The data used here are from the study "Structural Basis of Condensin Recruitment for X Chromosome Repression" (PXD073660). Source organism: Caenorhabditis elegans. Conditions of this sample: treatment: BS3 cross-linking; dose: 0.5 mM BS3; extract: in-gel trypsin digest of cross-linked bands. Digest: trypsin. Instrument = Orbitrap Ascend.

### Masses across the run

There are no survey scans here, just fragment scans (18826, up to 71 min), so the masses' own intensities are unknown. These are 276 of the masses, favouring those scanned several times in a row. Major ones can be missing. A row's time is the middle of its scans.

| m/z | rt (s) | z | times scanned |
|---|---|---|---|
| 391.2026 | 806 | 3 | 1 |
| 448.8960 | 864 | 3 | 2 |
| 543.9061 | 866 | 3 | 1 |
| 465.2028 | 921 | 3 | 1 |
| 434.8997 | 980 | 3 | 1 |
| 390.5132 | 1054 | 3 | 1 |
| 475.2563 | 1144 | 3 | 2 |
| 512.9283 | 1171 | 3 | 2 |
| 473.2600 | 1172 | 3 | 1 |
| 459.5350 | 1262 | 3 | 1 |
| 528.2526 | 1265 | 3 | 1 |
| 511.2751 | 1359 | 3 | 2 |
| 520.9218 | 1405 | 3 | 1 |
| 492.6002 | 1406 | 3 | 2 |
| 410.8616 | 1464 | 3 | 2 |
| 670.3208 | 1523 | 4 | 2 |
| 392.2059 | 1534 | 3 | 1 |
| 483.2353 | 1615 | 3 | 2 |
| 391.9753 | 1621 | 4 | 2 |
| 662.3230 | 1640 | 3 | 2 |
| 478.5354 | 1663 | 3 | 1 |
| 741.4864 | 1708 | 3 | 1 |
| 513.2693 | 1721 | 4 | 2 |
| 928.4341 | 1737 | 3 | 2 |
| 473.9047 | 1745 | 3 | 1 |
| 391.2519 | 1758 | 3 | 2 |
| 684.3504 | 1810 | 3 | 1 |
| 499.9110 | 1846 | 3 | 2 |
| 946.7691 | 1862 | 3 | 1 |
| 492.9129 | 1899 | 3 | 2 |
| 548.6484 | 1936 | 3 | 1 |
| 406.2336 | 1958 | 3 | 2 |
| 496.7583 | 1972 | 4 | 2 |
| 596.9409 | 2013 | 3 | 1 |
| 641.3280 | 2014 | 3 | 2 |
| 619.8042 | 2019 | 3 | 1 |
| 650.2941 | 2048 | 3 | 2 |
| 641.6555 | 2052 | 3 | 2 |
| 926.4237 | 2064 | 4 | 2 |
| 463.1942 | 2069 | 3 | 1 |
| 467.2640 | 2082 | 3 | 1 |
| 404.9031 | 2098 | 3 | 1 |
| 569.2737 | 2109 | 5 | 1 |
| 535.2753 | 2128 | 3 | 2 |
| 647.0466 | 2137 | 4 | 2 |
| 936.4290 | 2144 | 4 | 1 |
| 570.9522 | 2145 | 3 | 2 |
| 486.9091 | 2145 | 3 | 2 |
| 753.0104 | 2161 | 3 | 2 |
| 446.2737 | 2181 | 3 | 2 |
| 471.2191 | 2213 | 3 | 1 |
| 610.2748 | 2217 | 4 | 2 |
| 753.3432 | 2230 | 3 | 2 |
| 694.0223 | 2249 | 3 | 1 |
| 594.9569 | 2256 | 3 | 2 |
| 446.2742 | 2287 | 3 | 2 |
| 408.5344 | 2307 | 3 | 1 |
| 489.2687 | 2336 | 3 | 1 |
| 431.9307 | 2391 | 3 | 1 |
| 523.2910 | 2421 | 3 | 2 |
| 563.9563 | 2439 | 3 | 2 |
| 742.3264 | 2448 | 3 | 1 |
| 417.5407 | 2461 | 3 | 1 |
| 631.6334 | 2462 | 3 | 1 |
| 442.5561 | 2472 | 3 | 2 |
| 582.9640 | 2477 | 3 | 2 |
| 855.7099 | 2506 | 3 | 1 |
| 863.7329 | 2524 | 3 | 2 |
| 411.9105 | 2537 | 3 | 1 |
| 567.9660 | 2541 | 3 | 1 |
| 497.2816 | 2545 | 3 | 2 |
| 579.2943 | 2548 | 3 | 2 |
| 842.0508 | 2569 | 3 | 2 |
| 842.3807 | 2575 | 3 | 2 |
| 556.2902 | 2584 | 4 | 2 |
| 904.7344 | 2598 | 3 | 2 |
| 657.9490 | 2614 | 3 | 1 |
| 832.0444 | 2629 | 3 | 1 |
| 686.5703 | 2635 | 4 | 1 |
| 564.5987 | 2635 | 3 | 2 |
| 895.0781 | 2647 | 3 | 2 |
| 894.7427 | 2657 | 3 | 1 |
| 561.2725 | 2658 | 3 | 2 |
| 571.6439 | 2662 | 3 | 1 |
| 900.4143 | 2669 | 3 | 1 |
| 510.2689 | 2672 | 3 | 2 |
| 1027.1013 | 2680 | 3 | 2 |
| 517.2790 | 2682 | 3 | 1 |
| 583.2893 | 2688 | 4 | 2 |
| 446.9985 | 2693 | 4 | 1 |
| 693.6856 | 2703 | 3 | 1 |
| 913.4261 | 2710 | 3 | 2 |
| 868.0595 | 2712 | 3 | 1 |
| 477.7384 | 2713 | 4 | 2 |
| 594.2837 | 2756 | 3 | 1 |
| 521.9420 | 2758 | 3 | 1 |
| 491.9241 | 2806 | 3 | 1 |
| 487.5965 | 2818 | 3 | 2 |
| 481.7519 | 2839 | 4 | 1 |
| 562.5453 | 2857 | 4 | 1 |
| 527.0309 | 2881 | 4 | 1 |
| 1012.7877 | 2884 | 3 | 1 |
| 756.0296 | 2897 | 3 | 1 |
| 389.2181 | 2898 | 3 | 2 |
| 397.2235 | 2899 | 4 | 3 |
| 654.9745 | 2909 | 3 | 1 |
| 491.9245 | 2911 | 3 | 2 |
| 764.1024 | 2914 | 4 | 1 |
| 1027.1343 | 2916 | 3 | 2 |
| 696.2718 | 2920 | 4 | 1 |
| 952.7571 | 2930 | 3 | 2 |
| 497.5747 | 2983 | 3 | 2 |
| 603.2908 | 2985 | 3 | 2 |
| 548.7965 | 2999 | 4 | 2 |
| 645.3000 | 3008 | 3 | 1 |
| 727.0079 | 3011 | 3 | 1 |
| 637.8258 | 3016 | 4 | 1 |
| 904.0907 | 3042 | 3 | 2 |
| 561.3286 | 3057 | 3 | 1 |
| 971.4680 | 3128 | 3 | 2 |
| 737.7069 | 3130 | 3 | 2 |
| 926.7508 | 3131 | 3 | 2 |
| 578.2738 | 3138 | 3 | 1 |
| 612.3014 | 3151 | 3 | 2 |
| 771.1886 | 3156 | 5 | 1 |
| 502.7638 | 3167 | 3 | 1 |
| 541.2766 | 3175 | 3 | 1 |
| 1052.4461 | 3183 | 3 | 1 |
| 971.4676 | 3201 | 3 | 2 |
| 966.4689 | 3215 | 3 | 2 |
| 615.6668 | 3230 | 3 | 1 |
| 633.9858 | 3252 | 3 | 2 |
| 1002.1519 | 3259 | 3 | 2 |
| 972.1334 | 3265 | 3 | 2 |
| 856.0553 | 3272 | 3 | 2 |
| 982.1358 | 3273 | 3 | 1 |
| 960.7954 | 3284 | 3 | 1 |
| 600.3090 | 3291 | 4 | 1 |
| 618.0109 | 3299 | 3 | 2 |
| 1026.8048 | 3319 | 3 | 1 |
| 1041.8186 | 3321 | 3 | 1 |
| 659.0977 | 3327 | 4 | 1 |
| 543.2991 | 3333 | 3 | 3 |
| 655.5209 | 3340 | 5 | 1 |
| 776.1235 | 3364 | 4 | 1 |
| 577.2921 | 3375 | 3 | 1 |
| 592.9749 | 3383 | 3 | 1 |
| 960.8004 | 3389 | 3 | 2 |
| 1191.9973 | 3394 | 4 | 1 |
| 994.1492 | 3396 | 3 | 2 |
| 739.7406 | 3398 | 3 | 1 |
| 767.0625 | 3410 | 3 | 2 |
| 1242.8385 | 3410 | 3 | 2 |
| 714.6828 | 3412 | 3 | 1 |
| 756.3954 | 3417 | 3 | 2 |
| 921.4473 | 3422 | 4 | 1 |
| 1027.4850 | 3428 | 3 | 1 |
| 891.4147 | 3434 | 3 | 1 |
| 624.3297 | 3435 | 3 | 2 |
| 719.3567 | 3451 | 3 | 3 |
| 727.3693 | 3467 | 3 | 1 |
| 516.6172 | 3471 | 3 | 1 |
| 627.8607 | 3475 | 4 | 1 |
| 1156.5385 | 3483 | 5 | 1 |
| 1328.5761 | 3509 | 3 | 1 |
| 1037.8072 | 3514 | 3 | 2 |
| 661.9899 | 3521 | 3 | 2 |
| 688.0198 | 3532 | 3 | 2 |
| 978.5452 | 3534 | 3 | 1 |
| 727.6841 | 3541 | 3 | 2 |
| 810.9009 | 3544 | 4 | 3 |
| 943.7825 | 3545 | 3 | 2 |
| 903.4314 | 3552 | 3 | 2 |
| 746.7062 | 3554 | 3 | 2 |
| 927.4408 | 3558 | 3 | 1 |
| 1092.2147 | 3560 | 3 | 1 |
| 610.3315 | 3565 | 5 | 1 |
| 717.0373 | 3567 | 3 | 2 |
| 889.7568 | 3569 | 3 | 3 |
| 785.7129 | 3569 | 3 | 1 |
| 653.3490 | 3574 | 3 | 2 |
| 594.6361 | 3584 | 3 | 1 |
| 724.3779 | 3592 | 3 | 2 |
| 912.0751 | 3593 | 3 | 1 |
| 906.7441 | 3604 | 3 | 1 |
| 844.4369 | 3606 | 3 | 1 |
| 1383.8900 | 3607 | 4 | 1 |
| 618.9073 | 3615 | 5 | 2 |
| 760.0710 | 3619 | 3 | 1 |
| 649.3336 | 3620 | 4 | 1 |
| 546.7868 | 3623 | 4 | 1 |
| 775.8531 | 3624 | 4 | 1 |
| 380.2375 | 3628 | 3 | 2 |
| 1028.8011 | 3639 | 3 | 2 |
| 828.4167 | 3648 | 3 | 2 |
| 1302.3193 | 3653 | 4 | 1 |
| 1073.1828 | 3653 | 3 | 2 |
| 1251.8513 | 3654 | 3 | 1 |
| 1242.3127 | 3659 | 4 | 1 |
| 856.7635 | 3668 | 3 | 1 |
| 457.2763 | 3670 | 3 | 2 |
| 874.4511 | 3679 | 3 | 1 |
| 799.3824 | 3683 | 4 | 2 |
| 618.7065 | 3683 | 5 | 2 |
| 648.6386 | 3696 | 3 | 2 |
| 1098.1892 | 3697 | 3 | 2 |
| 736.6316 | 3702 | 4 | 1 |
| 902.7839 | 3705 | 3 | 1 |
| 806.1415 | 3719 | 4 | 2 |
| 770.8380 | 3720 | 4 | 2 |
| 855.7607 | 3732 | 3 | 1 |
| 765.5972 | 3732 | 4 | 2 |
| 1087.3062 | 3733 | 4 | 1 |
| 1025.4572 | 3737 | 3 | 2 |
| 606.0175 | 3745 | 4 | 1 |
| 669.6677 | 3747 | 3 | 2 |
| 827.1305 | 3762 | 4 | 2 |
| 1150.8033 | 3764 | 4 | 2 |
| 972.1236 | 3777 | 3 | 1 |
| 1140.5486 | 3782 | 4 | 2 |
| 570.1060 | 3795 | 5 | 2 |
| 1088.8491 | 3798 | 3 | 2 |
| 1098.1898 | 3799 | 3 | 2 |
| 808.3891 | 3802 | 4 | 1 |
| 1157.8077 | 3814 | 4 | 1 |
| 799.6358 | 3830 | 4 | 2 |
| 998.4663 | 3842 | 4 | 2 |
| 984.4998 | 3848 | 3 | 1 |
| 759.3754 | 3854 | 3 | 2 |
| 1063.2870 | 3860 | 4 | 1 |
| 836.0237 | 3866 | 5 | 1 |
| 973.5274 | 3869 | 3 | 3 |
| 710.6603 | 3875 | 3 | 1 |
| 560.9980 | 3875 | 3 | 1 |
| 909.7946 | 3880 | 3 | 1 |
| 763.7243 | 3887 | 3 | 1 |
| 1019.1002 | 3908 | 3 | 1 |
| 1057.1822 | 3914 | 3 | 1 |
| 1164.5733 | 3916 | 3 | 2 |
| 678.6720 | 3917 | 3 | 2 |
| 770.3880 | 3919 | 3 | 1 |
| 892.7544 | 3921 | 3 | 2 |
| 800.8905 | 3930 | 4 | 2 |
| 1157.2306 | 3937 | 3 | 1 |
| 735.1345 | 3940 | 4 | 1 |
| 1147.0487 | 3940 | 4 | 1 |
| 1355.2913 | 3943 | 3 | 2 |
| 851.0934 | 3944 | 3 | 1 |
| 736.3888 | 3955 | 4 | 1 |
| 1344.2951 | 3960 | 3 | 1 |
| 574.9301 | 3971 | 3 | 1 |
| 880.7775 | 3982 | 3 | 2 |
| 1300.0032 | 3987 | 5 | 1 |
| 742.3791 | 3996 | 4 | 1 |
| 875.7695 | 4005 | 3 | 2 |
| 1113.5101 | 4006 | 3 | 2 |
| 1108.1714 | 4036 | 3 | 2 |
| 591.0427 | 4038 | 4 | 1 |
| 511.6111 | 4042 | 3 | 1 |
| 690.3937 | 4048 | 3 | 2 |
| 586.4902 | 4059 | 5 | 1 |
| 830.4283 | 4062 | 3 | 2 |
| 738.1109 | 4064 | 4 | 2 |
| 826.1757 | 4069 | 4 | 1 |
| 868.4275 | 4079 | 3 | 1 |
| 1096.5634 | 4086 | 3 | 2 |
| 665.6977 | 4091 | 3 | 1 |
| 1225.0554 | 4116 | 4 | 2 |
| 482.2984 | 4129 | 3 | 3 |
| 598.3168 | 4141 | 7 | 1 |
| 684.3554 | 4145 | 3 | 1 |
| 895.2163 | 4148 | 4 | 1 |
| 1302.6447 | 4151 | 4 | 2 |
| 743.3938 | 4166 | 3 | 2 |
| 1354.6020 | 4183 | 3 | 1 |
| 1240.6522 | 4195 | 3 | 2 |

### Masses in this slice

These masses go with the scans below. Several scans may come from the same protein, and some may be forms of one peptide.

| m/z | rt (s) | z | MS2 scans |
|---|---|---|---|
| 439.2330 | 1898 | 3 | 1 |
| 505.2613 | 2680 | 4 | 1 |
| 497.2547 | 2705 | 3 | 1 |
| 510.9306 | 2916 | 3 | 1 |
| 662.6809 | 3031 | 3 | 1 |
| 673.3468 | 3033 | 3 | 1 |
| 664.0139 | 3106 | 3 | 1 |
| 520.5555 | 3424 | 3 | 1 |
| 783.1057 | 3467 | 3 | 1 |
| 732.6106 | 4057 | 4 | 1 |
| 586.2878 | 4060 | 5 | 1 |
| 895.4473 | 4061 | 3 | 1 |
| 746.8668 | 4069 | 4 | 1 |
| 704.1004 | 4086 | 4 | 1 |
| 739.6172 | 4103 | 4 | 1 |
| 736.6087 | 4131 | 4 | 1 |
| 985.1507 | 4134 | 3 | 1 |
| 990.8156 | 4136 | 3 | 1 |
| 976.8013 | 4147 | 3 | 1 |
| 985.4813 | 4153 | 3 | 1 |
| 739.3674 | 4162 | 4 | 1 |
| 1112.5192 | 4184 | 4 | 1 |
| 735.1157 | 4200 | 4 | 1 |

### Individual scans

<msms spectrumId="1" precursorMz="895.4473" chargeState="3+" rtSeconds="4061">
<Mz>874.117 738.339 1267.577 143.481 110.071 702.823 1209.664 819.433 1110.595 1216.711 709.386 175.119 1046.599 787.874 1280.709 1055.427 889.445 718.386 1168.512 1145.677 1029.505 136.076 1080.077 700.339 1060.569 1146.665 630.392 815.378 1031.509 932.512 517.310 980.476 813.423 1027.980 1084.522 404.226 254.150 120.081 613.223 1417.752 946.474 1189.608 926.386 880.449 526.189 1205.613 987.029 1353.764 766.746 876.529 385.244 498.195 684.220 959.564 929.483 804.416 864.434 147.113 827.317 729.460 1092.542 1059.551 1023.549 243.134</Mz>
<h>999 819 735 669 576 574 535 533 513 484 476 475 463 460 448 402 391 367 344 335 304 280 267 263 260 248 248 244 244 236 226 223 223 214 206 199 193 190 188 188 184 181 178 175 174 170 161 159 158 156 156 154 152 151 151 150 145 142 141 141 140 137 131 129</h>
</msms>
Suggested sequence: SGEDHSVDVELVHAVSM[Oxidation]FVILTQR (firm, 99%)
Peak annotations: 175.119 y1, 404.226 y3, 517.310 y4, 630.392 y5, 729.460 y6, 876.529 y7, 1110.595 y9, 1209.664 y10, 1280.709 y11, 1417.752 y12, 709.386 y12 2+, 987.029 y17 2+, 1080.077 y19 2+, 804.416 y21 3+, 526.189 b5, 613.223 b6, 827.317 b8, 926.386 b9, 1055.427 b10, 1168.512 b11, 1267.577 b12, 702.823 b13 2+, 738.339 b14 2+, 787.874 b15 2+, 1027.980 b19 2+, 1084.522 b20 2+, 959.564 y8-CH4SO, 1046.599 y9-CH4SO, 1216.711 y11-CH4SO, 1353.764 y12-CH4SO, 498.195 a5, 874.117 prec-CH4SO 3+, 889.445 prec-H2O 3+, 243.134 internal EL, 110.071 immonium H, 120.081 immonium F

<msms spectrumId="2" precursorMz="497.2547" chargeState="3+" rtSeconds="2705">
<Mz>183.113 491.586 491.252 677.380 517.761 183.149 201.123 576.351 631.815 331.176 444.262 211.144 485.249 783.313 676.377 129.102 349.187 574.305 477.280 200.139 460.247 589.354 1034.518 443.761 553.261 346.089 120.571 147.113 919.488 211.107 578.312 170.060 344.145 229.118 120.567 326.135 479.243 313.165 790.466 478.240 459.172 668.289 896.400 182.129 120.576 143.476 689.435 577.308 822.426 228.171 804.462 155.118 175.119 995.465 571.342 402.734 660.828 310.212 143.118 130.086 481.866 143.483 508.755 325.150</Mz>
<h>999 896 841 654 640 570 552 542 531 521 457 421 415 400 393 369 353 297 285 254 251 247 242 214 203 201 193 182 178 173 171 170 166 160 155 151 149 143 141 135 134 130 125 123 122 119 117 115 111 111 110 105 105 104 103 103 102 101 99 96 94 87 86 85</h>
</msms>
Suggested sequence: QVDLDDDIVKW[Oxidation]K (good, 90%)
Peak annotations: 147.113 y1, 349.187 y2, 477.280 y3, 576.351 y4, 689.435 y5, 804.462 y6, 402.734 y6 2+, 919.488 y7, 460.247 y7 2+, 1034.518 y8, 517.761 y8 2+, 574.305 y9 2+, 631.815 y10 2+, 129.102 y1-H2O, 130.086 y1-NH3, 331.176 y2-H2O, 508.755 y8-H2O 2+, 211.107 b2-NH3, 325.150 b3-H2O, 326.135 b3-NH3, 553.261 b5-H2O, 668.289 b6-H2O, 783.313 b7-H2O, 896.400 b8-H2O, 995.465 b9-H2O, 200.139 a2, 491.252 prec-H2O 3+, 201.123 internal DL-CO, 228.171 internal VK, 229.118 internal DL, 344.145 internal DLD, 346.089 internal DDD, 459.172 internal DLDD, 491.586 prec-H2O 3+ isotope

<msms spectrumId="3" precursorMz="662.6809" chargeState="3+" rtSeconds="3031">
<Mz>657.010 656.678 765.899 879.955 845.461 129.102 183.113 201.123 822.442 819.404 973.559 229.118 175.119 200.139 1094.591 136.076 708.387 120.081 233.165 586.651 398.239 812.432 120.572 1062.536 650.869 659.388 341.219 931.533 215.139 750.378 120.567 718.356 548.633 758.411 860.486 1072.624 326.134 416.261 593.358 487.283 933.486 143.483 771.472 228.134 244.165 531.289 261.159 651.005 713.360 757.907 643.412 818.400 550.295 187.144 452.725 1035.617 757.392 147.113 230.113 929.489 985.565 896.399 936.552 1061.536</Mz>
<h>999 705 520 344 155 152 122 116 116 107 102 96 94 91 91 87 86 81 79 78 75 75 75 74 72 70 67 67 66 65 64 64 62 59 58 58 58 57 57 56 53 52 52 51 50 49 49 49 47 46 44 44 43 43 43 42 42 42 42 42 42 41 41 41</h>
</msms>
Compared with scan 2, the neutral mass is about 496.28 Da heavier. Shifted by that mass, divided by the ion's charge: scan 2's y2 to 845.461 (y6 here), y3 to 973.559 (y7 here), y4 to 1072.624 (y8 here), y6 2+ to 650.869 (y10 2+ here), y7 2+ to 708.387 (y11 2+ here).
Suggested sequence: QVDLDDDIVKWKDIQR (firm, 99%)
Peak annotations: 175.119 y1, 416.261 y3, 531.289 y4, 659.388 y5, 845.461 y6, 973.559 y7, 487.283 y7 2+, 1072.624 y8, 593.358 y9 2+, 650.869 y10 2+, 708.387 y11 2+, 765.899 y12 2+, 822.442 y13 2+, 548.633 y13 3+, 879.955 y14 2+, 929.489 y15 2+, 228.134 b2, 757.392 y12-NH3 2+, 326.134 b3-NH3, 896.399 b8-H2O, 200.139 a2, 656.678 prec-H2O 3+, 657.010 prec-NH3 3+, 201.123 internal DL-CO, 229.118 internal DL

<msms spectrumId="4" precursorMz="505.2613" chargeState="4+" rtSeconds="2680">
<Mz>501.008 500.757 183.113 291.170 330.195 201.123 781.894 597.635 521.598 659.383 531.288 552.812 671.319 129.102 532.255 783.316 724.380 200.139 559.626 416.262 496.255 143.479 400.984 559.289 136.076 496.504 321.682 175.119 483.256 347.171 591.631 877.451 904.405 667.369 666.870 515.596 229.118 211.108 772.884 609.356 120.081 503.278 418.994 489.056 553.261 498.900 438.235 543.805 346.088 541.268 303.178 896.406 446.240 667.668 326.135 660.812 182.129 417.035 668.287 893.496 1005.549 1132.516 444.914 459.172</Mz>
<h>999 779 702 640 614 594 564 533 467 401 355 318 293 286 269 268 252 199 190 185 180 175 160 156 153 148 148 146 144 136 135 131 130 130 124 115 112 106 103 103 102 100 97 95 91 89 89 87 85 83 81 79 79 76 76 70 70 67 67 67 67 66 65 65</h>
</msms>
Relative to scan 3, this peptide measures about 32.00 Da heavier. The peaks in common include scan 3's y1, y3, y4 and y5. Moved by the same mass, divided by the ion's charge: scan 3's y6 to 877.451, y7 to 1005.549, y7 2+ to 503.278, y9 2+ to 609.356, y10 2+ to 666.870.
Suggested sequence: QVDLDDDIVKW[Dioxidation]KDIQR (good, 90%)
Peak annotations: 175.119 y1, 303.178 y2, 416.262 y3, 531.288 y4, 659.383 y5, 330.195 y5 2+, 877.451 y6, 1005.549 y7, 503.278 y7 2+, 552.812 y8 2+, 609.356 y9 2+, 666.870 y10 2+, 444.914 y10 3+, 724.380 y11 2+, 483.256 y11 3+, 781.894 y12 2+, 521.598 y12 3+, 559.289 y13 3+, 597.635 y14 3+, 321.682 y5-NH3 2+, 543.805 y8-H2O 2+, 772.884 y12-H2O 2+, 211.108 b2-NH3, 326.135 b3-NH3, 438.235 b4-H2O, 553.261 b5-H2O, 668.287 b6-H2O, 783.316 b7-H2O, 896.406 b8-H2O, 671.319 b11-H2O 2+, 200.139 a2, 500.757 prec-H2O 4+, 501.008 prec-NH3 4+, 201.123 internal DL-CO, 229.118 internal DL, 346.088 internal DDD, 347.171 internal KW[Dioxidation], 446.240 internal VKW[Dioxidation], 459.172 internal DLDD, 559.626 y13 3+ isotope, 667.369 y10 2+ isotope

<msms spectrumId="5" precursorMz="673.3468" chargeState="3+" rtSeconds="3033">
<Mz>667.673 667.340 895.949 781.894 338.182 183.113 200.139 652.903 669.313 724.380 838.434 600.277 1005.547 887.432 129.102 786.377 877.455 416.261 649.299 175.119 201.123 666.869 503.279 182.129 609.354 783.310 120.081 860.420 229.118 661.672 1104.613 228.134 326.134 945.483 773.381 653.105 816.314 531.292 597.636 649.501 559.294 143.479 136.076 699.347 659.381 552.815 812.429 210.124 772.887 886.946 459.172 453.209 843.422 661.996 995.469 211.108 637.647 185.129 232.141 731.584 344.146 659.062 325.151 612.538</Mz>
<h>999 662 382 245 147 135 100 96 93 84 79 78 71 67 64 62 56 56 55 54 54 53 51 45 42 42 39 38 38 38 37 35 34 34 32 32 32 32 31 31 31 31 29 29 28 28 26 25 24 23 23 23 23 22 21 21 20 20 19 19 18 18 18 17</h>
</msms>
The same neutral mass as scan 4, at another charge, but 6 min later. Recurring here: scan 4's y7 2+, y8 2+, y9 2+, y10 2+, y11 2+, y12 2+, y13 3+ and y14 3+.
Suggested sequence: QVDLDDDIVKW[Dioxidation]KDIQR (good, 90%)
Peak annotations: 175.119 y1, 416.261 y3, 531.292 y4, 659.381 y5, 877.455 y6, 1005.547 y7, 503.279 y7 2+, 1104.613 y8, 552.815 y8 2+, 609.354 y9 2+, 666.869 y10 2+, 724.380 y11 2+, 781.894 y12 2+, 838.434 y13 2+, 559.294 y13 3+, 895.949 y14 2+, 597.636 y14 3+, 945.483 y15 2+, 228.134 b2, 860.420 y6-NH3, 772.887 y12-H2O 2+, 773.381 y12-NH3 2+, 886.946 y14-H2O 2+, 887.432 y14-NH3 2+, 210.124 b2-H2O, 211.108 b2-NH3, 325.151 b3-H2O, 326.134 b3-NH3, 783.310 b7-H2O, 995.469 b9-H2O, 200.139 a2, 667.340 prec-H2O 3+, 667.673 prec-NH3 3+, 201.123 internal DL-CO, 229.118 internal DL, 344.146 internal DLD, 459.172 internal DLDD

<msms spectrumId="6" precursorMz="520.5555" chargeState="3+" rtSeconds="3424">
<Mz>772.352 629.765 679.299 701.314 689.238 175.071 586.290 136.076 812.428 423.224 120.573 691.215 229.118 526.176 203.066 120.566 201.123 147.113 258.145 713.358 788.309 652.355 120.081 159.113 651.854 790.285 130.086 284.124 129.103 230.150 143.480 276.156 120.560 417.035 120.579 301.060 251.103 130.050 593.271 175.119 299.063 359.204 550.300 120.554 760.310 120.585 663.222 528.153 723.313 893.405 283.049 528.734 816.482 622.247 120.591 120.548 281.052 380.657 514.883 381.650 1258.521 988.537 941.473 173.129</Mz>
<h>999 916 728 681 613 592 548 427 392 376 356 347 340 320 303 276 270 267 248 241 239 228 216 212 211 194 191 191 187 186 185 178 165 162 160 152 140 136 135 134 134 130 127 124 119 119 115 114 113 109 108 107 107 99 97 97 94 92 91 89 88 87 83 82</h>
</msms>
Suggested sequence: DSVSDYVADYFEK and a sodium ion in place of a proton (+21.982 Da), position not fixed by the fragments (good, 90%)
Peak annotations: 147.113 y1, 276.156 y2, 423.224 y3, 586.290 y4, 701.314 y5, 772.352 y6, 1258.521 y10, 629.765 y10 2+, 679.299 y11 2+, 203.066 b2, 526.176 b5, 689.238 b6, 788.309 b7, 129.103 y1-H2O, 130.086 y1-NH3, 258.145 y2-H2O, 284.124 b3-H2O, 175.071 a2, 760.310 a7, 514.883 prec-NH3 3+, 120.081 immonium F, 136.076 immonium Y

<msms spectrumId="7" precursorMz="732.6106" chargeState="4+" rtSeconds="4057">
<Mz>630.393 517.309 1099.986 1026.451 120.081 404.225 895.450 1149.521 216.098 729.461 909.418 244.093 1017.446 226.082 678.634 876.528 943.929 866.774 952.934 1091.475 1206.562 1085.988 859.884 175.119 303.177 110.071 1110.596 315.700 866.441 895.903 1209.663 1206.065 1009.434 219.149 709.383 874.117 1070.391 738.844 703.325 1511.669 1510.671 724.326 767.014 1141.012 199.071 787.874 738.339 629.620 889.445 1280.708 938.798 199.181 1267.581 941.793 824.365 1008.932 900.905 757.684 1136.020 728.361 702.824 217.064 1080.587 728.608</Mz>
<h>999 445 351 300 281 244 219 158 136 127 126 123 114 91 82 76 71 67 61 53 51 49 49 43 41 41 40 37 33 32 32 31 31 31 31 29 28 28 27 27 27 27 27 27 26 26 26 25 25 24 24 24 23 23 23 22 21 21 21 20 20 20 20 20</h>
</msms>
Compared with scan 1, the neutral mass is about 243.09 Da heavier. Recurring here: scan 1's y4, y5, y6, y7, y9, y10, y11 and y12 2+. Shifted by that mass, divided by the ion's charge: that scan's b12 to 1510.671 (b14 here), b13 2+ to 824.365 (b15 2+ here), b14 2+ to 859.884 (b16 2+ here), b15 2+ to 909.418 (b17 2+ here), b19 2+ to 1149.521 (b21 2+ here).
Suggested sequence: NESGEDHSVDVELVHAVSM[Oxidation]FVILTQR (firm, 99%)
Peak annotations: 175.119 y1, 303.177 y2, 404.225 y3, 517.309 y4, 630.393 y5, 315.700 y5 2+, 729.461 y6, 876.528 y7, 1110.596 y9, 1209.663 y10, 1280.708 y11, 709.383 y12 2+, 866.441 y23 3+, 895.450 y24 3+, 244.093 b2, 1510.671 b14, 824.365 b15 2+, 859.884 b16 2+, 909.418 b17 2+, 952.934 b18 2+, 1026.451 b19 2+, 1099.986 b20 2+, 1149.521 b21 2+, 1206.065 b22 2+, 226.082 b2-H2O, 900.905 b17-NH3 2+, 943.929 b18-H2O 2+, 1017.446 b19-H2O 2+, 1091.475 b20-NH3 2+, 1141.012 b21-NH3 2+, 216.098 a2, 110.071 immonium H, 120.081 immonium F, 866.774 y23 3+ isotope, 1206.562 b22 2+ isotope, 1511.669 b14 isotope

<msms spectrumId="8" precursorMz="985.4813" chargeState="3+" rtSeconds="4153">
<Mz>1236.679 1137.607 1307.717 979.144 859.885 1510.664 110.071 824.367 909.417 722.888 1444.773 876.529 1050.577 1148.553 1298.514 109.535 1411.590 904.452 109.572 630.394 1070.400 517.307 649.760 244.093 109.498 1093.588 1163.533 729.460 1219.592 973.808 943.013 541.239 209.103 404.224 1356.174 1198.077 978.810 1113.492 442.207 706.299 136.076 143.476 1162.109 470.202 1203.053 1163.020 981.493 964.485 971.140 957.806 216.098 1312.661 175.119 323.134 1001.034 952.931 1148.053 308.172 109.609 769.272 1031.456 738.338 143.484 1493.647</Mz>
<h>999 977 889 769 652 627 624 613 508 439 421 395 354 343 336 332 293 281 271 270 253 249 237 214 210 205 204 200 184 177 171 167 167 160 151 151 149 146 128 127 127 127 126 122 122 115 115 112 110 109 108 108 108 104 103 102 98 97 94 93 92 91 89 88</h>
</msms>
Suggested sequence: none found

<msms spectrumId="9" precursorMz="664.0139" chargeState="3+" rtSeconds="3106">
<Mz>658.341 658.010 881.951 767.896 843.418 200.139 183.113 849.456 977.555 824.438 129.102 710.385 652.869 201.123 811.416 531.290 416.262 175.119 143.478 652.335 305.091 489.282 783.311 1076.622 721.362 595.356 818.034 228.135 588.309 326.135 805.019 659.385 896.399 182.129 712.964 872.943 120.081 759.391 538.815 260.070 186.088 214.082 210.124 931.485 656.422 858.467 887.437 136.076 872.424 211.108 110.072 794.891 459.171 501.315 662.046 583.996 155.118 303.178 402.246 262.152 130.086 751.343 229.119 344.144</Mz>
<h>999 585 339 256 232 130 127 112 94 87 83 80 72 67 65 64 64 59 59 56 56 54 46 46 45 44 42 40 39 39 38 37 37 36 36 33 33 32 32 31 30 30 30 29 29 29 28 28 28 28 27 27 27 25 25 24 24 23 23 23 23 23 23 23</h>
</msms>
Compared with scan 3, the neutral mass is about 4.00 Da heavier. Shared peaks include that scan's b2, y1, y3, y4 and y5. Moved by the same mass, divided by the ion's charge: scan 3's y6 to 849.456, y7 to 977.555, y7 2+ to 489.282, y8 to 1076.622, y9 2+ to 595.356.
Suggested sequence: QVDLDDDIVKW[Trp->Kynurenin]KDIQR (good, 90%)
Peak annotations: 175.119 y1, 303.178 y2, 416.262 y3, 531.290 y4, 659.385 y5, 849.456 y6, 977.555 y7, 489.282 y7 2+, 1076.622 y8, 538.815 y8 2+, 595.356 y9 2+, 652.869 y10 2+, 710.385 y11 2+, 767.896 y12 2+, 824.438 y13 2+, 881.951 y14 2+, 588.309 y14 3+, 931.485 y15 2+, 228.135 b2, 759.391 y12-NH3 2+, 872.943 y14-H2O 2+, 210.124 b2-H2O, 211.108 b2-NH3, 326.135 b3-NH3, 783.311 b7-H2O, 896.399 b8-H2O, 200.139 a2, 658.010 prec-H2O 3+, 658.341 prec-NH3 3+, 201.123 internal DL-CO, 229.119 internal DL, 344.144 internal DLD, 459.171 internal DLDD

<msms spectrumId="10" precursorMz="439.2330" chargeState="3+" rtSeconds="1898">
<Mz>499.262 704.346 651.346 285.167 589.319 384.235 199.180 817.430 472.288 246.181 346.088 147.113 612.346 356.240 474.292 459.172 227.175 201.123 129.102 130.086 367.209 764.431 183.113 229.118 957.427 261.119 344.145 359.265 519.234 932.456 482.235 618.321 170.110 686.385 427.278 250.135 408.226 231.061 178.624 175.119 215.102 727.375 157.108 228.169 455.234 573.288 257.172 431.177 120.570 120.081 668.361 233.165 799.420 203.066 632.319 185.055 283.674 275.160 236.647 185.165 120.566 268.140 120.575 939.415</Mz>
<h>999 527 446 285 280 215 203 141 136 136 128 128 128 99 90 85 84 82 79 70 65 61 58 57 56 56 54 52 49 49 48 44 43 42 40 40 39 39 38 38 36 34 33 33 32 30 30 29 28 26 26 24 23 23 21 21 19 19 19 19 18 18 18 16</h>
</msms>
Suggested sequence: RQVDLDDDIVK (firm, 99%)
Peak annotations: 147.113 y1, 246.181 y2, 359.265 y3, 474.292 y4, 589.319 y5, 704.346 y6, 817.430 y7, 932.456 y8, 285.167 b2, 384.235 b3, 499.262 b4, 250.135 b4 2+, 612.346 b5, 727.375 b6, 957.427 b8, 129.102 y1-H2O, 130.086 y1-NH3, 228.169 y2-H2O, 799.420 y7-H2O, 268.140 b2-NH3, 367.209 b3-NH3, 482.235 b4-NH3, 939.415 b8-H2O, 257.172 a2, 356.240 a3, 201.123 internal DL-CO, 203.066 internal DD-CO, 215.102 internal VD, 229.118 internal DL, 231.061 internal DD, 344.145 internal DLD, 346.088 internal DDD, 459.172 internal DLDD

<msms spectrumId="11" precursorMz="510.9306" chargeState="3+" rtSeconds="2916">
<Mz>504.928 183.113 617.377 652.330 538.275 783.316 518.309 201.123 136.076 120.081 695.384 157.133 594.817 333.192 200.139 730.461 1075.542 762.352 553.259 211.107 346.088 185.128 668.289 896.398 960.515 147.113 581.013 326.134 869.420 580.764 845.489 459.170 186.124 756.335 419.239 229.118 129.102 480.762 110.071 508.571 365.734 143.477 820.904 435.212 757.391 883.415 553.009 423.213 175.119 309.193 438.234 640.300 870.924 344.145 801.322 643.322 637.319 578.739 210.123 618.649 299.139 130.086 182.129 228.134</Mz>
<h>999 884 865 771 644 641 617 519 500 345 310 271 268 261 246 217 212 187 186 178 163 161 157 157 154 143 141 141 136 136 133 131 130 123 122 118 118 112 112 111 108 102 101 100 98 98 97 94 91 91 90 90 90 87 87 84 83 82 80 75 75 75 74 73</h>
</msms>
Compared with scan 2, the neutral mass is about 41.03 Da heavier. Recurring here: scan 2's y1. Moved by the same mass: that scan's y3 to 518.309, y4 to 617.377, y5 to 730.461, y6 to 845.489, y7 to 960.515.
Suggested sequence: QVDLDDDIVK[Carbamidomethyl]WK (good, 90%)
Peak annotations: 147.113 y1, 333.192 y2, 518.309 y3, 617.377 y4, 309.193 y4 2+, 730.461 y5, 365.734 y5 2+, 845.489 y6, 960.515 y7, 480.762 y7 2+, 1075.542 y8, 538.275 y8 2+, 594.817 y9 2+, 652.330 y10 2+, 228.134 b2, 801.322 b7, 129.102 y1-H2O, 130.086 y1-NH3, 643.322 y10-H2O 2+, 210.123 b2-H2O, 211.107 b2-NH3, 326.134 b3-NH3, 438.234 b4-H2O, 553.259 b5-H2O, 668.289 b6-H2O, 783.316 b7-H2O, 896.398 b8-H2O, 200.139 a2, 504.928 prec-H2O 3+, 201.123 internal DL-CO, 229.118 internal DL, 344.145 internal DLD, 346.088 internal DDD, 459.170 internal DLDD

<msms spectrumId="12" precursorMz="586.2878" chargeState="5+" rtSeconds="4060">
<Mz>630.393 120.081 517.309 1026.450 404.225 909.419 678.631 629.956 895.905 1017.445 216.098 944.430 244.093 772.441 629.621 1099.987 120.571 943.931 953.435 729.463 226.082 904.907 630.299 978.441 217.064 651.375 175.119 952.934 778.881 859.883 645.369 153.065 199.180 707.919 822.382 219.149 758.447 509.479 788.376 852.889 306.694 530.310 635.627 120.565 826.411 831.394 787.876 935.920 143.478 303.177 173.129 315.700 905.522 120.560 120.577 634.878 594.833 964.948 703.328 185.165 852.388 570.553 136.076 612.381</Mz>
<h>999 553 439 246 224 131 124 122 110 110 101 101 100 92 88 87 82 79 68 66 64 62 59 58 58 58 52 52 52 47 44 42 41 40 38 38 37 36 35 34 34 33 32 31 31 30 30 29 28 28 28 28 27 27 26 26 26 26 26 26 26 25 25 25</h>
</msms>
The same neutral mass as scan 7, in a different charge state and at about the same time. Recurring here: scan 7's b20 2+, y1, y2, y3, y4, y5, y5 2+ and y6.
Suggested sequence: NESGEDHSVDVELVHAVSM[Oxidation]FVILTQR (good, 90%)
Peak annotations: 175.119 y1, 303.177 y2, 404.225 y3, 517.309 y4, 630.393 y5, 315.700 y5 2+, 729.463 y6, 244.093 b2, 859.883 b16 2+, 909.419 b17 2+, 952.934 b18 2+, 635.627 b18 3+, 1026.450 b19 2+, 1099.987 b20 2+, 612.381 y5-H2O, 306.694 y5-H2O 2+, 226.082 b2-H2O, 943.931 b18-H2O 2+, 1017.445 b19-H2O 2+, 216.098 a2, 120.081 immonium F, 944.430 b18-H2O 2+ isotope, 953.435 b18 2+ isotope

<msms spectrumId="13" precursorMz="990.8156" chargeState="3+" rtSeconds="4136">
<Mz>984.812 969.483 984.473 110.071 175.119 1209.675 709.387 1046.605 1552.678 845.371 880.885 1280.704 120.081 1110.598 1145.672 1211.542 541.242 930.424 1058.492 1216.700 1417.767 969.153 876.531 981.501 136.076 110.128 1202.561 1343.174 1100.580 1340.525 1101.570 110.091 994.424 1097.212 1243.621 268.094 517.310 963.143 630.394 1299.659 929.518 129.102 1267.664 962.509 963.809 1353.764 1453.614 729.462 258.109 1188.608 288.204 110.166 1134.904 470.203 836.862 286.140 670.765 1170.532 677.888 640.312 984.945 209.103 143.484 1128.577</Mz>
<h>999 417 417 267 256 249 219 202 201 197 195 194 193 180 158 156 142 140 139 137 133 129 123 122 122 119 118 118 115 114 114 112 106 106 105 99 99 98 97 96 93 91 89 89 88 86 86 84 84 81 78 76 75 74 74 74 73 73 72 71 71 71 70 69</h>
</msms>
Suggested sequence: [Carbamyl]-NESGEDHSVDVELVHAVSM[Oxidation]FVILTQR (speculative, 35%)
Peak annotations: 175.119 y1, 517.310 y4, 630.394 y5, 729.462 y6, 876.531 y7, 1110.598 y9, 1209.675 y10, 1280.704 y11, 1417.767 y12, 709.387 y12 2+, 929.518 y16 2+, 1046.605 y9-CH4SO, 1145.672 y10-CH4SO, 1216.700 y11-CH4SO, 1353.764 y12-CH4SO, 836.862 b15-H2O 2+, 969.483 prec-CH4SO 3+, 984.812 prec-H2O 3+, 110.071 immonium H, 120.081 immonium F

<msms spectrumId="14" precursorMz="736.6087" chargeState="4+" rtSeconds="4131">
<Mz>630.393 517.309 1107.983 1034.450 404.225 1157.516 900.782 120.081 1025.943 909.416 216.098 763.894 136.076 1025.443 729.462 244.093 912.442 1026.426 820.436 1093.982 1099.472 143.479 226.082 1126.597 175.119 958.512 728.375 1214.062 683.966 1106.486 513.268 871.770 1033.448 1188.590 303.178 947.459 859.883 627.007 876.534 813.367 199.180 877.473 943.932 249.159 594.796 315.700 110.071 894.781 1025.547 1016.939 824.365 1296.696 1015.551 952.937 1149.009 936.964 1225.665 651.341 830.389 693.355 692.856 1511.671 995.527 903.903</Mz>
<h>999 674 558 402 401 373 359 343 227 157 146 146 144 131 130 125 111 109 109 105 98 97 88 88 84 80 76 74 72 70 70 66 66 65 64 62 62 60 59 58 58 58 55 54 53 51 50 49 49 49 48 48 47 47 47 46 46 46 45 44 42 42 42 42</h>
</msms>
Against scan 7, the neutral mass is about 15.99 Da heavier. Shared peaks include scan 7's y1, y2, y3, y4, y5, y5 2+, y6 and y7. Moved by the same mass, divided by the ion's charge: that scan's b19 2+ to 1034.450, b20 2+ to 1107.983, b21 2+ to 1157.516, b22 2+ to 1214.062, y9 to 1126.597.
Suggested sequence: NESGEDHSVDVELVHAVSM[Dioxidation]FVILTQR (good, 90%)
Peak annotations: 175.119 y1, 303.178 y2, 404.225 y3, 517.309 y4, 630.393 y5, 315.700 y5 2+, 729.462 y6, 876.534 y7, 1126.597 y9, 1225.665 y10, 1296.696 y11, 871.770 y23 3+, 900.782 y24 3+, 244.093 b2, 824.365 b15 2+, 859.883 b16 2+, 909.416 b17 2+, 952.937 b18 2+, 1034.450 b19 2+, 1107.983 b20 2+, 1157.516 b21 2+, 1214.062 b22 2+, 226.082 b2-H2O, 943.932 b18-H2O 2+, 1025.443 b19-H2O 2+, 1025.943 b19-NH3 2+, 1099.472 b20-NH3 2+, 1149.009 b21-NH3 2+, 216.098 a2, 110.071 immonium H, 120.081 immonium F

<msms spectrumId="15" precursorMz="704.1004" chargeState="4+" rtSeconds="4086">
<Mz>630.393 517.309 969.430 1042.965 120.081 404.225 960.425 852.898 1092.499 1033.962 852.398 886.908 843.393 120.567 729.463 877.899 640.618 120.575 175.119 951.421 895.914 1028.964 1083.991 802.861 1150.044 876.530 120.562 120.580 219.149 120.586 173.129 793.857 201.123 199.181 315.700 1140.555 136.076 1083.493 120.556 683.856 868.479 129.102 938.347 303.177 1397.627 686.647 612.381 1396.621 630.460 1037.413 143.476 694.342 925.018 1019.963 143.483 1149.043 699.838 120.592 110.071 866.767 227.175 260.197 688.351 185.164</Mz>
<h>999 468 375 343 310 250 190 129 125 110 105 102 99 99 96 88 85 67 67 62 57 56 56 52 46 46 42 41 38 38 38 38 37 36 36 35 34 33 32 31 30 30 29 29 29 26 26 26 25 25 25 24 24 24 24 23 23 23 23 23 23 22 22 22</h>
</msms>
Relative to scan 12, the neutral mass is about 114.03 Da lighter. Recurring here: scan 12's y1, y2, y3, y4, y5, y5 2+ and y6. Shifted by that mass, divided by the ion's charge: that scan's b16 2+ to 802.861 (b15 2+ here), b17 2+ to 852.398 (b16 2+ here), b18 2+ to 895.914 (b17 2+ here), b19 2+ to 969.430 (b18 2+ here), b20 2+ to 1042.965 (b19 2+ here).
Suggested sequence: ESGEDHSVDVELVHAVSM[Oxidation]FVILTQR (good, 90%)
Peak annotations: 175.119 y1, 303.177 y2, 404.225 y3, 517.309 y4, 630.393 y5, 315.700 y5 2+, 729.463 y6, 876.530 y7, 1396.621 b13, 802.861 b15 2+, 852.398 b16 2+, 895.914 b17 2+, 969.430 b18 2+, 1042.965 b19 2+, 1092.499 b20 2+, 1149.043 b21 2+, 612.381 y5-H2O, 938.347 b9-H2O, 1037.413 b10-H2O, 793.857 b15-H2O 2+, 843.393 b16-H2O 2+, 886.908 b17-H2O 2+, 960.425 b18-H2O 2+, 1033.962 b19-H2O 2+, 1083.493 b20-H2O 2+, 699.838 prec-NH3 4+, 199.181 internal IL-CO, 227.175 internal IL, 110.071 immonium H, 120.081 immonium F, 852.898 b16 2+ isotope, 1083.991 b20-H2O 2+ isotope, 1397.627 b13 isotope

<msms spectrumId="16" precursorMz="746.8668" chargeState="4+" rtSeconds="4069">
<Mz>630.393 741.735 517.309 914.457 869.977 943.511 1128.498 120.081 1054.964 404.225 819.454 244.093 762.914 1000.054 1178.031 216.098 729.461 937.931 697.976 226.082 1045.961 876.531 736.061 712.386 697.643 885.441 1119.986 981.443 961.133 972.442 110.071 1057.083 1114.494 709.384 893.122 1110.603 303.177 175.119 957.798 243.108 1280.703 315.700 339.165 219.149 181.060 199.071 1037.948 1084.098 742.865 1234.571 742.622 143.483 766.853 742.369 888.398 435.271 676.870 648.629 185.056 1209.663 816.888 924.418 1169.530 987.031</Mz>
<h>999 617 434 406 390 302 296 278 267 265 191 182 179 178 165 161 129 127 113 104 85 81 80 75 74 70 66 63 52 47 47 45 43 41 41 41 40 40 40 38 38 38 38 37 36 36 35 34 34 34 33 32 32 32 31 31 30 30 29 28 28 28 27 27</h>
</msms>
Suggested sequence: NESGEDH[Carbamidomethyl]SVDVELVHAVSM[Oxidation]FVILTQR (tentative, 40%); else NESGED[Carbamidomethyl]HSVDVELVHAVSM[Oxidation]FVILTQR (speculative, 15%); else NESGE[Carbamidomethyl]DHSVDVELVHAVSM[Oxidation]FVILTQR (speculative, 15%)
The site of the modification is ambiguous.
Peak annotations (top candidate): 175.119 y1, 303.177 y2, 404.225 y3, 517.309 y4, 630.393 y5, 315.700 y5 2+, 729.461 y6, 876.531 y7, 1110.603 y9, 1209.663 y10, 1280.703 y11, 709.384 y12 2+, 987.031 y17 2+, 885.441 y23 3+, 914.457 y24 3+, 244.093 b2, 888.398 b16 2+, 937.931 b17 2+, 981.443 b18 2+, 1054.964 b19 2+, 1128.498 b20 2+, 1178.031 b21 2+, 1234.571 b22 2+, 226.082 b2-H2O, 972.442 b18-H2O 2+, 1045.961 b19-H2O 2+, 1119.986 b20-NH3 2+, 216.098 a2, 742.369 prec-H2O 4+, 110.071 immonium H, 120.081 immonium F, 742.622 prec-H2O 4+ isotope

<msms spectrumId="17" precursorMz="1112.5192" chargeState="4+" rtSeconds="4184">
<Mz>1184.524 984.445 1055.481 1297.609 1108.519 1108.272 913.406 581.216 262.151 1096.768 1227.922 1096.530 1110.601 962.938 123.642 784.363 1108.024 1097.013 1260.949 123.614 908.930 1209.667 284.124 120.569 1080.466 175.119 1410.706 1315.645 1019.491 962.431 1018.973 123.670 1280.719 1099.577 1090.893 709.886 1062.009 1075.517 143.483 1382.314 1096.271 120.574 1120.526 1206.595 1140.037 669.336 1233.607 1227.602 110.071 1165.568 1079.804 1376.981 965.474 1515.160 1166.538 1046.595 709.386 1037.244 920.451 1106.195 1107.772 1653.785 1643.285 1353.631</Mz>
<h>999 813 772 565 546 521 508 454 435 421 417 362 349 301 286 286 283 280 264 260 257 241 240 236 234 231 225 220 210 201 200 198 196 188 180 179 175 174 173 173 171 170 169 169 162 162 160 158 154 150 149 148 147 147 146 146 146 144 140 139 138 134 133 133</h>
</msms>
Relative to scan 7, this peptide measures about 1519.63 Da heavier. The peaks in common include that scan's y1, y9, y10, y11 and y12 2+.
Suggested sequence: DSVSDYVADYFEKN[Deamidated]ESGEDHSVDVELVHAVSM[Oxidation]FVILTQR (tentative, 50%); else DSVSDYVADYFEKNESGEDHSVDVELVHAVSM[Oxidation]FVILTQR as its M+1 isotope (speculative, 15%)
The 1 Da shift has two readings: isotope or deamidation.
Peak annotations (top candidate): 175.119 y1, 1110.601 y9, 1209.667 y10, 1280.719 y11, 709.386 y12 2+, 1019.491 y27 3+, 1227.922 y32 3+, 1260.949 y33 3+, 1353.631 y35 3+, 1037.244 y36 4+, 1062.009 y37 4+, 1382.314 b37 3+, 1046.595 y9-CH4SO, 284.124 b3-H2O, 1096.530 prec-CH4SO 4+, 1108.024 prec-H2O 4+, 1108.272 prec-NH3 4+, 110.071 immonium H, 709.886 y12 2+ isotope, 1108.519 prec-NH3 4+ isotope

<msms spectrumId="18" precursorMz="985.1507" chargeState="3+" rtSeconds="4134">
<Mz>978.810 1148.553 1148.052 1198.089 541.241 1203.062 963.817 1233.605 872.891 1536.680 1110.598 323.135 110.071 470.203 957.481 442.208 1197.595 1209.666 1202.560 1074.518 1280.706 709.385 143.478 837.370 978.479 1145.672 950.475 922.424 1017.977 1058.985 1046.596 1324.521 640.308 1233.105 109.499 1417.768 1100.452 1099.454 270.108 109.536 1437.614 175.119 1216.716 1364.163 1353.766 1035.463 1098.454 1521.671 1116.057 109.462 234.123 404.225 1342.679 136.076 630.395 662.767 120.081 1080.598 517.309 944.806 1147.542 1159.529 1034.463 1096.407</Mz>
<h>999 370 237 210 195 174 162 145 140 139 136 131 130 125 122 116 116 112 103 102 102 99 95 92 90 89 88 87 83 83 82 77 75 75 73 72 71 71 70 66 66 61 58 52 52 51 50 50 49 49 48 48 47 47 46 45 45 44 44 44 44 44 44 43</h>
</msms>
Suggested sequence: unknown

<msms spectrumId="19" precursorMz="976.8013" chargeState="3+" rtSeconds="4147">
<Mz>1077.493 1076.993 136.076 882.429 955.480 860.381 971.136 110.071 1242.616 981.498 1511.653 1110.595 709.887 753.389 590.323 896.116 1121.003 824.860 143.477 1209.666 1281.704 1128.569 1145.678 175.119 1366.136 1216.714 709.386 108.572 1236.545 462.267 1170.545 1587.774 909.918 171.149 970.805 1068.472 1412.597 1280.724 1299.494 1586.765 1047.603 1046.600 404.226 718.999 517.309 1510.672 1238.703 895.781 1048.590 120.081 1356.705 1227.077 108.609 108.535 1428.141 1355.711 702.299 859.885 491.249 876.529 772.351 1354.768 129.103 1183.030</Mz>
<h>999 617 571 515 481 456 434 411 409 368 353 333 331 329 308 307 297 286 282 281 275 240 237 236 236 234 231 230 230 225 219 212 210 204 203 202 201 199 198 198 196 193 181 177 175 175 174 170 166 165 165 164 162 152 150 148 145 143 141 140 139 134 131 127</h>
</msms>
Against scan 7, this peptide measures about 0.97 Da heavier. The peaks in common include scan 7's y1, y3, y4, y7, y9, y10, y11 and y12 2+. Moved by the same mass, divided by the ion's charge: scan 7's b14 to 1511.653, b15 2+ to 824.860, b16 2+ to 860.381, b17 2+ to 909.918.
Suggested sequence: N[Deamidated]ESGEDHSVDVELVHAVSM[Oxidation]FVILTQR (fair, 80%)
Peak annotations: 175.119 y1, 404.226 y3, 517.309 y4, 876.529 y7, 1110.595 y9, 1209.666 y10, 1280.724 y11, 709.386 y12 2+, 1299.494 b12, 1412.597 b13, 1511.653 b14, 824.860 b15 2+, 860.381 b16 2+, 909.918 b17 2+, 1046.600 y9-CH4SO, 1216.714 y11-CH4SO, 955.480 prec-CH4SO 3+, 970.805 prec-H2O 3+, 971.136 prec-NH3 3+, 110.071 immonium H, 120.081 immonium F, 709.887 y12 2+ isotope, 1047.603 y9-CH4SO isotope

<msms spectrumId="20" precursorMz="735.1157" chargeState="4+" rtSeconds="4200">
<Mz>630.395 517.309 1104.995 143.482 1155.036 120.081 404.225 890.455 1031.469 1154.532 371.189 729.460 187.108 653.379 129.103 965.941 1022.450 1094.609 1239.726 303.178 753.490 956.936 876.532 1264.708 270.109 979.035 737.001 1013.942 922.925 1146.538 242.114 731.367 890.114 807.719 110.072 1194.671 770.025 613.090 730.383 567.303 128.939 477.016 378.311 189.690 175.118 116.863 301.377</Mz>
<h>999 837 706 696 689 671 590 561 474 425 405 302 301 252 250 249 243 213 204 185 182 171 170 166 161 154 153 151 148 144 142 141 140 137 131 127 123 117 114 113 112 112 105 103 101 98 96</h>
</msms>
Suggested sequence: [Delta:H(2)C(2)]-NESGEDHSVDVELVHAVSMFVILTQR (tentative, 40%)
Peak annotations: 175.118 y1, 303.178 y2, 404.225 y3, 517.309 y4, 630.395 y5, 729.460 y6, 876.532 y7, 1094.609 y9, 1264.708 y11, 979.035 y17 2+, 890.114 y24 3+, 270.109 b2, 965.941 b18 2+, 1031.469 b19 2+, 1104.995 b20 2+, 737.001 b20 3+, 1154.532 b21 2+, 770.025 b21 3+, 807.719 b22 3+, 956.936 b18-H2O 2+, 1022.450 b19-H2O 2+, 242.114 a2, 187.108 internal SV, 110.072 immonium H, 120.081 immonium F, 1155.036 b21 2+ isotope

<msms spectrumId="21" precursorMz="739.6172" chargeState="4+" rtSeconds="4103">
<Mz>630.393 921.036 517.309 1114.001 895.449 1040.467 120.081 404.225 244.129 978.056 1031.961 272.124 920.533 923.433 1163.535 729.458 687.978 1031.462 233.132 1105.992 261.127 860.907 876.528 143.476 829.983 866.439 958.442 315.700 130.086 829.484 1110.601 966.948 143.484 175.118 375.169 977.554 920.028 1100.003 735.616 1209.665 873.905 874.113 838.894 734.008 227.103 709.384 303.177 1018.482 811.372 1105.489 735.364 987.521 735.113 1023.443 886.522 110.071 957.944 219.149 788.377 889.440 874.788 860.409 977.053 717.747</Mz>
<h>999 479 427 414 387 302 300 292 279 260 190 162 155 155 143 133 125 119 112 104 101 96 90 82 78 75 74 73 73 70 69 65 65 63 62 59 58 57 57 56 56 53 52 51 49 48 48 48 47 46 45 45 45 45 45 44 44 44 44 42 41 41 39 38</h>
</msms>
Relative to scan 7, this peptide measures about 28.03 Da heavier. Recurring here: scan 7's y5 2+, y6, y7, y9, y10, y12 2+, y23 3+ and y24 3+. Shifted by that mass, divided by the ion's charge: scan 7's b2 to 272.124, b16 2+ to 873.905, b17 2+ to 923.433, b18 2+ to 966.948, b19 2+ to 1040.467.
Suggested sequence: [Dimethyl]-NESGEDHSVDVELVHAVSM[Oxidation]FVILTQR (good, 90%)
Peak annotations: 175.118 y1, 303.177 y2, 404.225 y3, 517.309 y4, 630.393 y5, 315.700 y5 2+, 729.458 y6, 876.528 y7, 1110.601 y9, 1209.665 y10, 709.384 y12 2+, 866.439 y23 3+, 895.449 y24 3+, 272.124 b2, 873.905 b16 2+, 923.433 b17 2+, 966.948 b18 2+, 1040.467 b19 2+, 1114.001 b20 2+, 1163.535 b21 2+, 957.944 b18-H2O 2+, 958.442 b18-NH3 2+, 1031.462 b19-H2O 2+, 1031.961 b19-NH3 2+, 1105.489 b20-NH3 2+, 244.129 a2, 735.113 prec-H2O 4+, 735.364 prec-NH3 4+, 110.071 immonium H, 120.081 immonium F, 735.616 prec-NH3 4+ isotope, 1105.992 b20-NH3 2+ isotope

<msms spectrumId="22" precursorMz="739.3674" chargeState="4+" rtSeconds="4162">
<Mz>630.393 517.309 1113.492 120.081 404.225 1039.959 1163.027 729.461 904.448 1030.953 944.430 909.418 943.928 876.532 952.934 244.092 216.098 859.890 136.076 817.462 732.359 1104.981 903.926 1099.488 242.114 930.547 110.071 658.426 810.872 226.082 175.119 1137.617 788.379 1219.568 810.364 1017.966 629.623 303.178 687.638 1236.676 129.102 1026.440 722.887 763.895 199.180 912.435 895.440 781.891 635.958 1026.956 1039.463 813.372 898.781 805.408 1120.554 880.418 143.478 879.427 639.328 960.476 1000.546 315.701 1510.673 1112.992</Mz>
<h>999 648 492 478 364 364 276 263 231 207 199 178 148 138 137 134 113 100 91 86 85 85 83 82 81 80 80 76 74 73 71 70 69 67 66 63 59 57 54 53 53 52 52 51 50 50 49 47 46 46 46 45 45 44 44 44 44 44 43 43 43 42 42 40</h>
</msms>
Suggested sequence: not identified

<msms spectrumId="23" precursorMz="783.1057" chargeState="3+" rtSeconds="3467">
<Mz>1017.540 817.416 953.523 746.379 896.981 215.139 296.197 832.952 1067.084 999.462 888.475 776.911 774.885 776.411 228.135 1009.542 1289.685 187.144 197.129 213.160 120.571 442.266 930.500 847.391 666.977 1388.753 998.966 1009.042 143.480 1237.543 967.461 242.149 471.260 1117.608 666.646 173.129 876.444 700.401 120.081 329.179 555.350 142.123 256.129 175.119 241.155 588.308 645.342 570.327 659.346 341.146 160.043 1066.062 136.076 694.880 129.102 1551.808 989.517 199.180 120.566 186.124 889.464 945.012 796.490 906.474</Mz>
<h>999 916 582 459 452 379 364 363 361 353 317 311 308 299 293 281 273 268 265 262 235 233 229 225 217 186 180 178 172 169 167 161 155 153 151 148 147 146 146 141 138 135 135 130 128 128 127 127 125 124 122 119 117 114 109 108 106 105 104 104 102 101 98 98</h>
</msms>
Suggested sequence: LTVQLQLYVSK[Carbamidomethyl]SIASANQQAK (fair, 75%)
Peak annotations: 588.308 y5, 659.346 y6, 746.379 y7, 817.416 y8, 930.500 y9, 1017.540 y10, 1289.685 y12, 645.342 y12 2+, 1388.753 y13, 694.880 y13 2+, 1551.808 y14, 776.411 y14 2+, 832.952 y15 2+, 896.981 y16 2+, 953.523 y17 2+, 1067.084 y19 2+, 1117.608 y20 2+, 215.139 b2, 442.266 b4, 555.350 b5, 796.490 b7, 129.102 y1-H2O, 329.179 y3-NH3, 888.475 y16-NH3 2+, 945.012 y17-NH3 2+, 1009.042 y18-NH3 2+, 197.129 b2-H2O, 296.197 b3-H2O, 700.401 b12-H2O 2+, 187.144 a2, 228.135 internal VQ, 242.149 internal QL, 136.076 immonium Y, 776.911 y14 2+ isotope, 1009.542 y18-NH3 2+ isotope

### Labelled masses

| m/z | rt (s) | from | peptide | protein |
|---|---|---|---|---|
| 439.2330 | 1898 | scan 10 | RQVDLDDDIVK | dpy-28 |
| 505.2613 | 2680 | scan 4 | QVDLDDDIVKW[Dioxidation]KDIQR | dpy-28 |
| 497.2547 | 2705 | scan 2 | QVDLDDDIVKW[Oxidation]K | dpy-28 |
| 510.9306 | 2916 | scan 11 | QVDLDDDIVK[Carbamidomethyl]WK | dpy-28 |
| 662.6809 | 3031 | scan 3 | QVDLDDDIVKWKDIQR | dpy-28 |
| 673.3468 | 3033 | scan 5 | QVDLDDDIVKW[Dioxidation]KDIQR | dpy-28 |
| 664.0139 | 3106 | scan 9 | QVDLDDDIVKW[Trp->Kynurenin]KDIQR | dpy-28 |
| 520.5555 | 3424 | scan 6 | DSVSDYVADYFEK and a sodium ion in place of a proton (+21.982 Da), position not fixed by the fragments | dpy-28 |
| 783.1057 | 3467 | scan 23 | LTVQLQLYVSK[Carbamidomethyl]SIASANQQAK (uncertain) | dpy-28, if the peptide is right |
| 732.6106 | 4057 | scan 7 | NESGEDHSVDVELVHAVSM[Oxidation]FVILTQR | dpy-28 |
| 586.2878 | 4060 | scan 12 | NESGEDHSVDVELVHAVSM[Oxidation]FVILTQR | dpy-28 |
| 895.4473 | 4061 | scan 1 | SGEDHSVDVELVHAVSM[Oxidation]FVILTQR | dpy-28 |
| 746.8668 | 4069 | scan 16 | NESGEDH[Carbamidomethyl]SVDVELVHAVSM[Oxidation]FVILTQR (only a guess) | dpy-28, if the peptide is right |
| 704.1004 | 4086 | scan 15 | ESGEDHSVDVELVHAVSM[Oxidation]FVILTQR | dpy-28 |
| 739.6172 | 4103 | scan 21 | [Dimethyl]-NESGEDHSVDVELVHAVSM[Oxidation]FVILTQR | dpy-28 |
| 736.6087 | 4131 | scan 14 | NESGEDHSVDVELVHAVSM[Dioxidation]FVILTQR | dpy-28 |
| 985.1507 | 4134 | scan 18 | unknown | - |
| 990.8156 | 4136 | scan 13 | [Carbamyl]-NESGEDHSVDVELVHAVSM[Oxidation]FVILTQR (only a guess) | dpy-28, if the peptide is right |
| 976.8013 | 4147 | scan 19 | N[Deamidated]ESGEDHSVDVELVHAVSM[Oxidation]FVILTQR (uncertain) | dpy-28, if the peptide is right |
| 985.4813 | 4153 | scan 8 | unknown | - |
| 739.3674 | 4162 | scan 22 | unknown | - |
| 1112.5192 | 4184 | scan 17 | DSVSDYVADYFEKN[Deamidated]ESGEDHSVDVELVHAVSM[Oxidation]FVILTQR (uncertain) | dpy-28, if the peptide is right |
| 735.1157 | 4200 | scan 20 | [Delta:H(2)C(2)]-NESGEDHSVDVELVHAVSMFVILTQR (only a guess) | dpy-28, if the peptide is right |

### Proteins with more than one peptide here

- Scans 1, 2, 3, 4, 5, 6, 7, 9, 10, 11, 12, 14, 15 and 21: 7 peptides of Condensin complex subunit 1 (dpy-28, Q9U2M1). These scans cover residues 122-160 and 189-205 of its 1499 residues. Scans 13, 16, 17, 19, 20 and 23 may belong here too.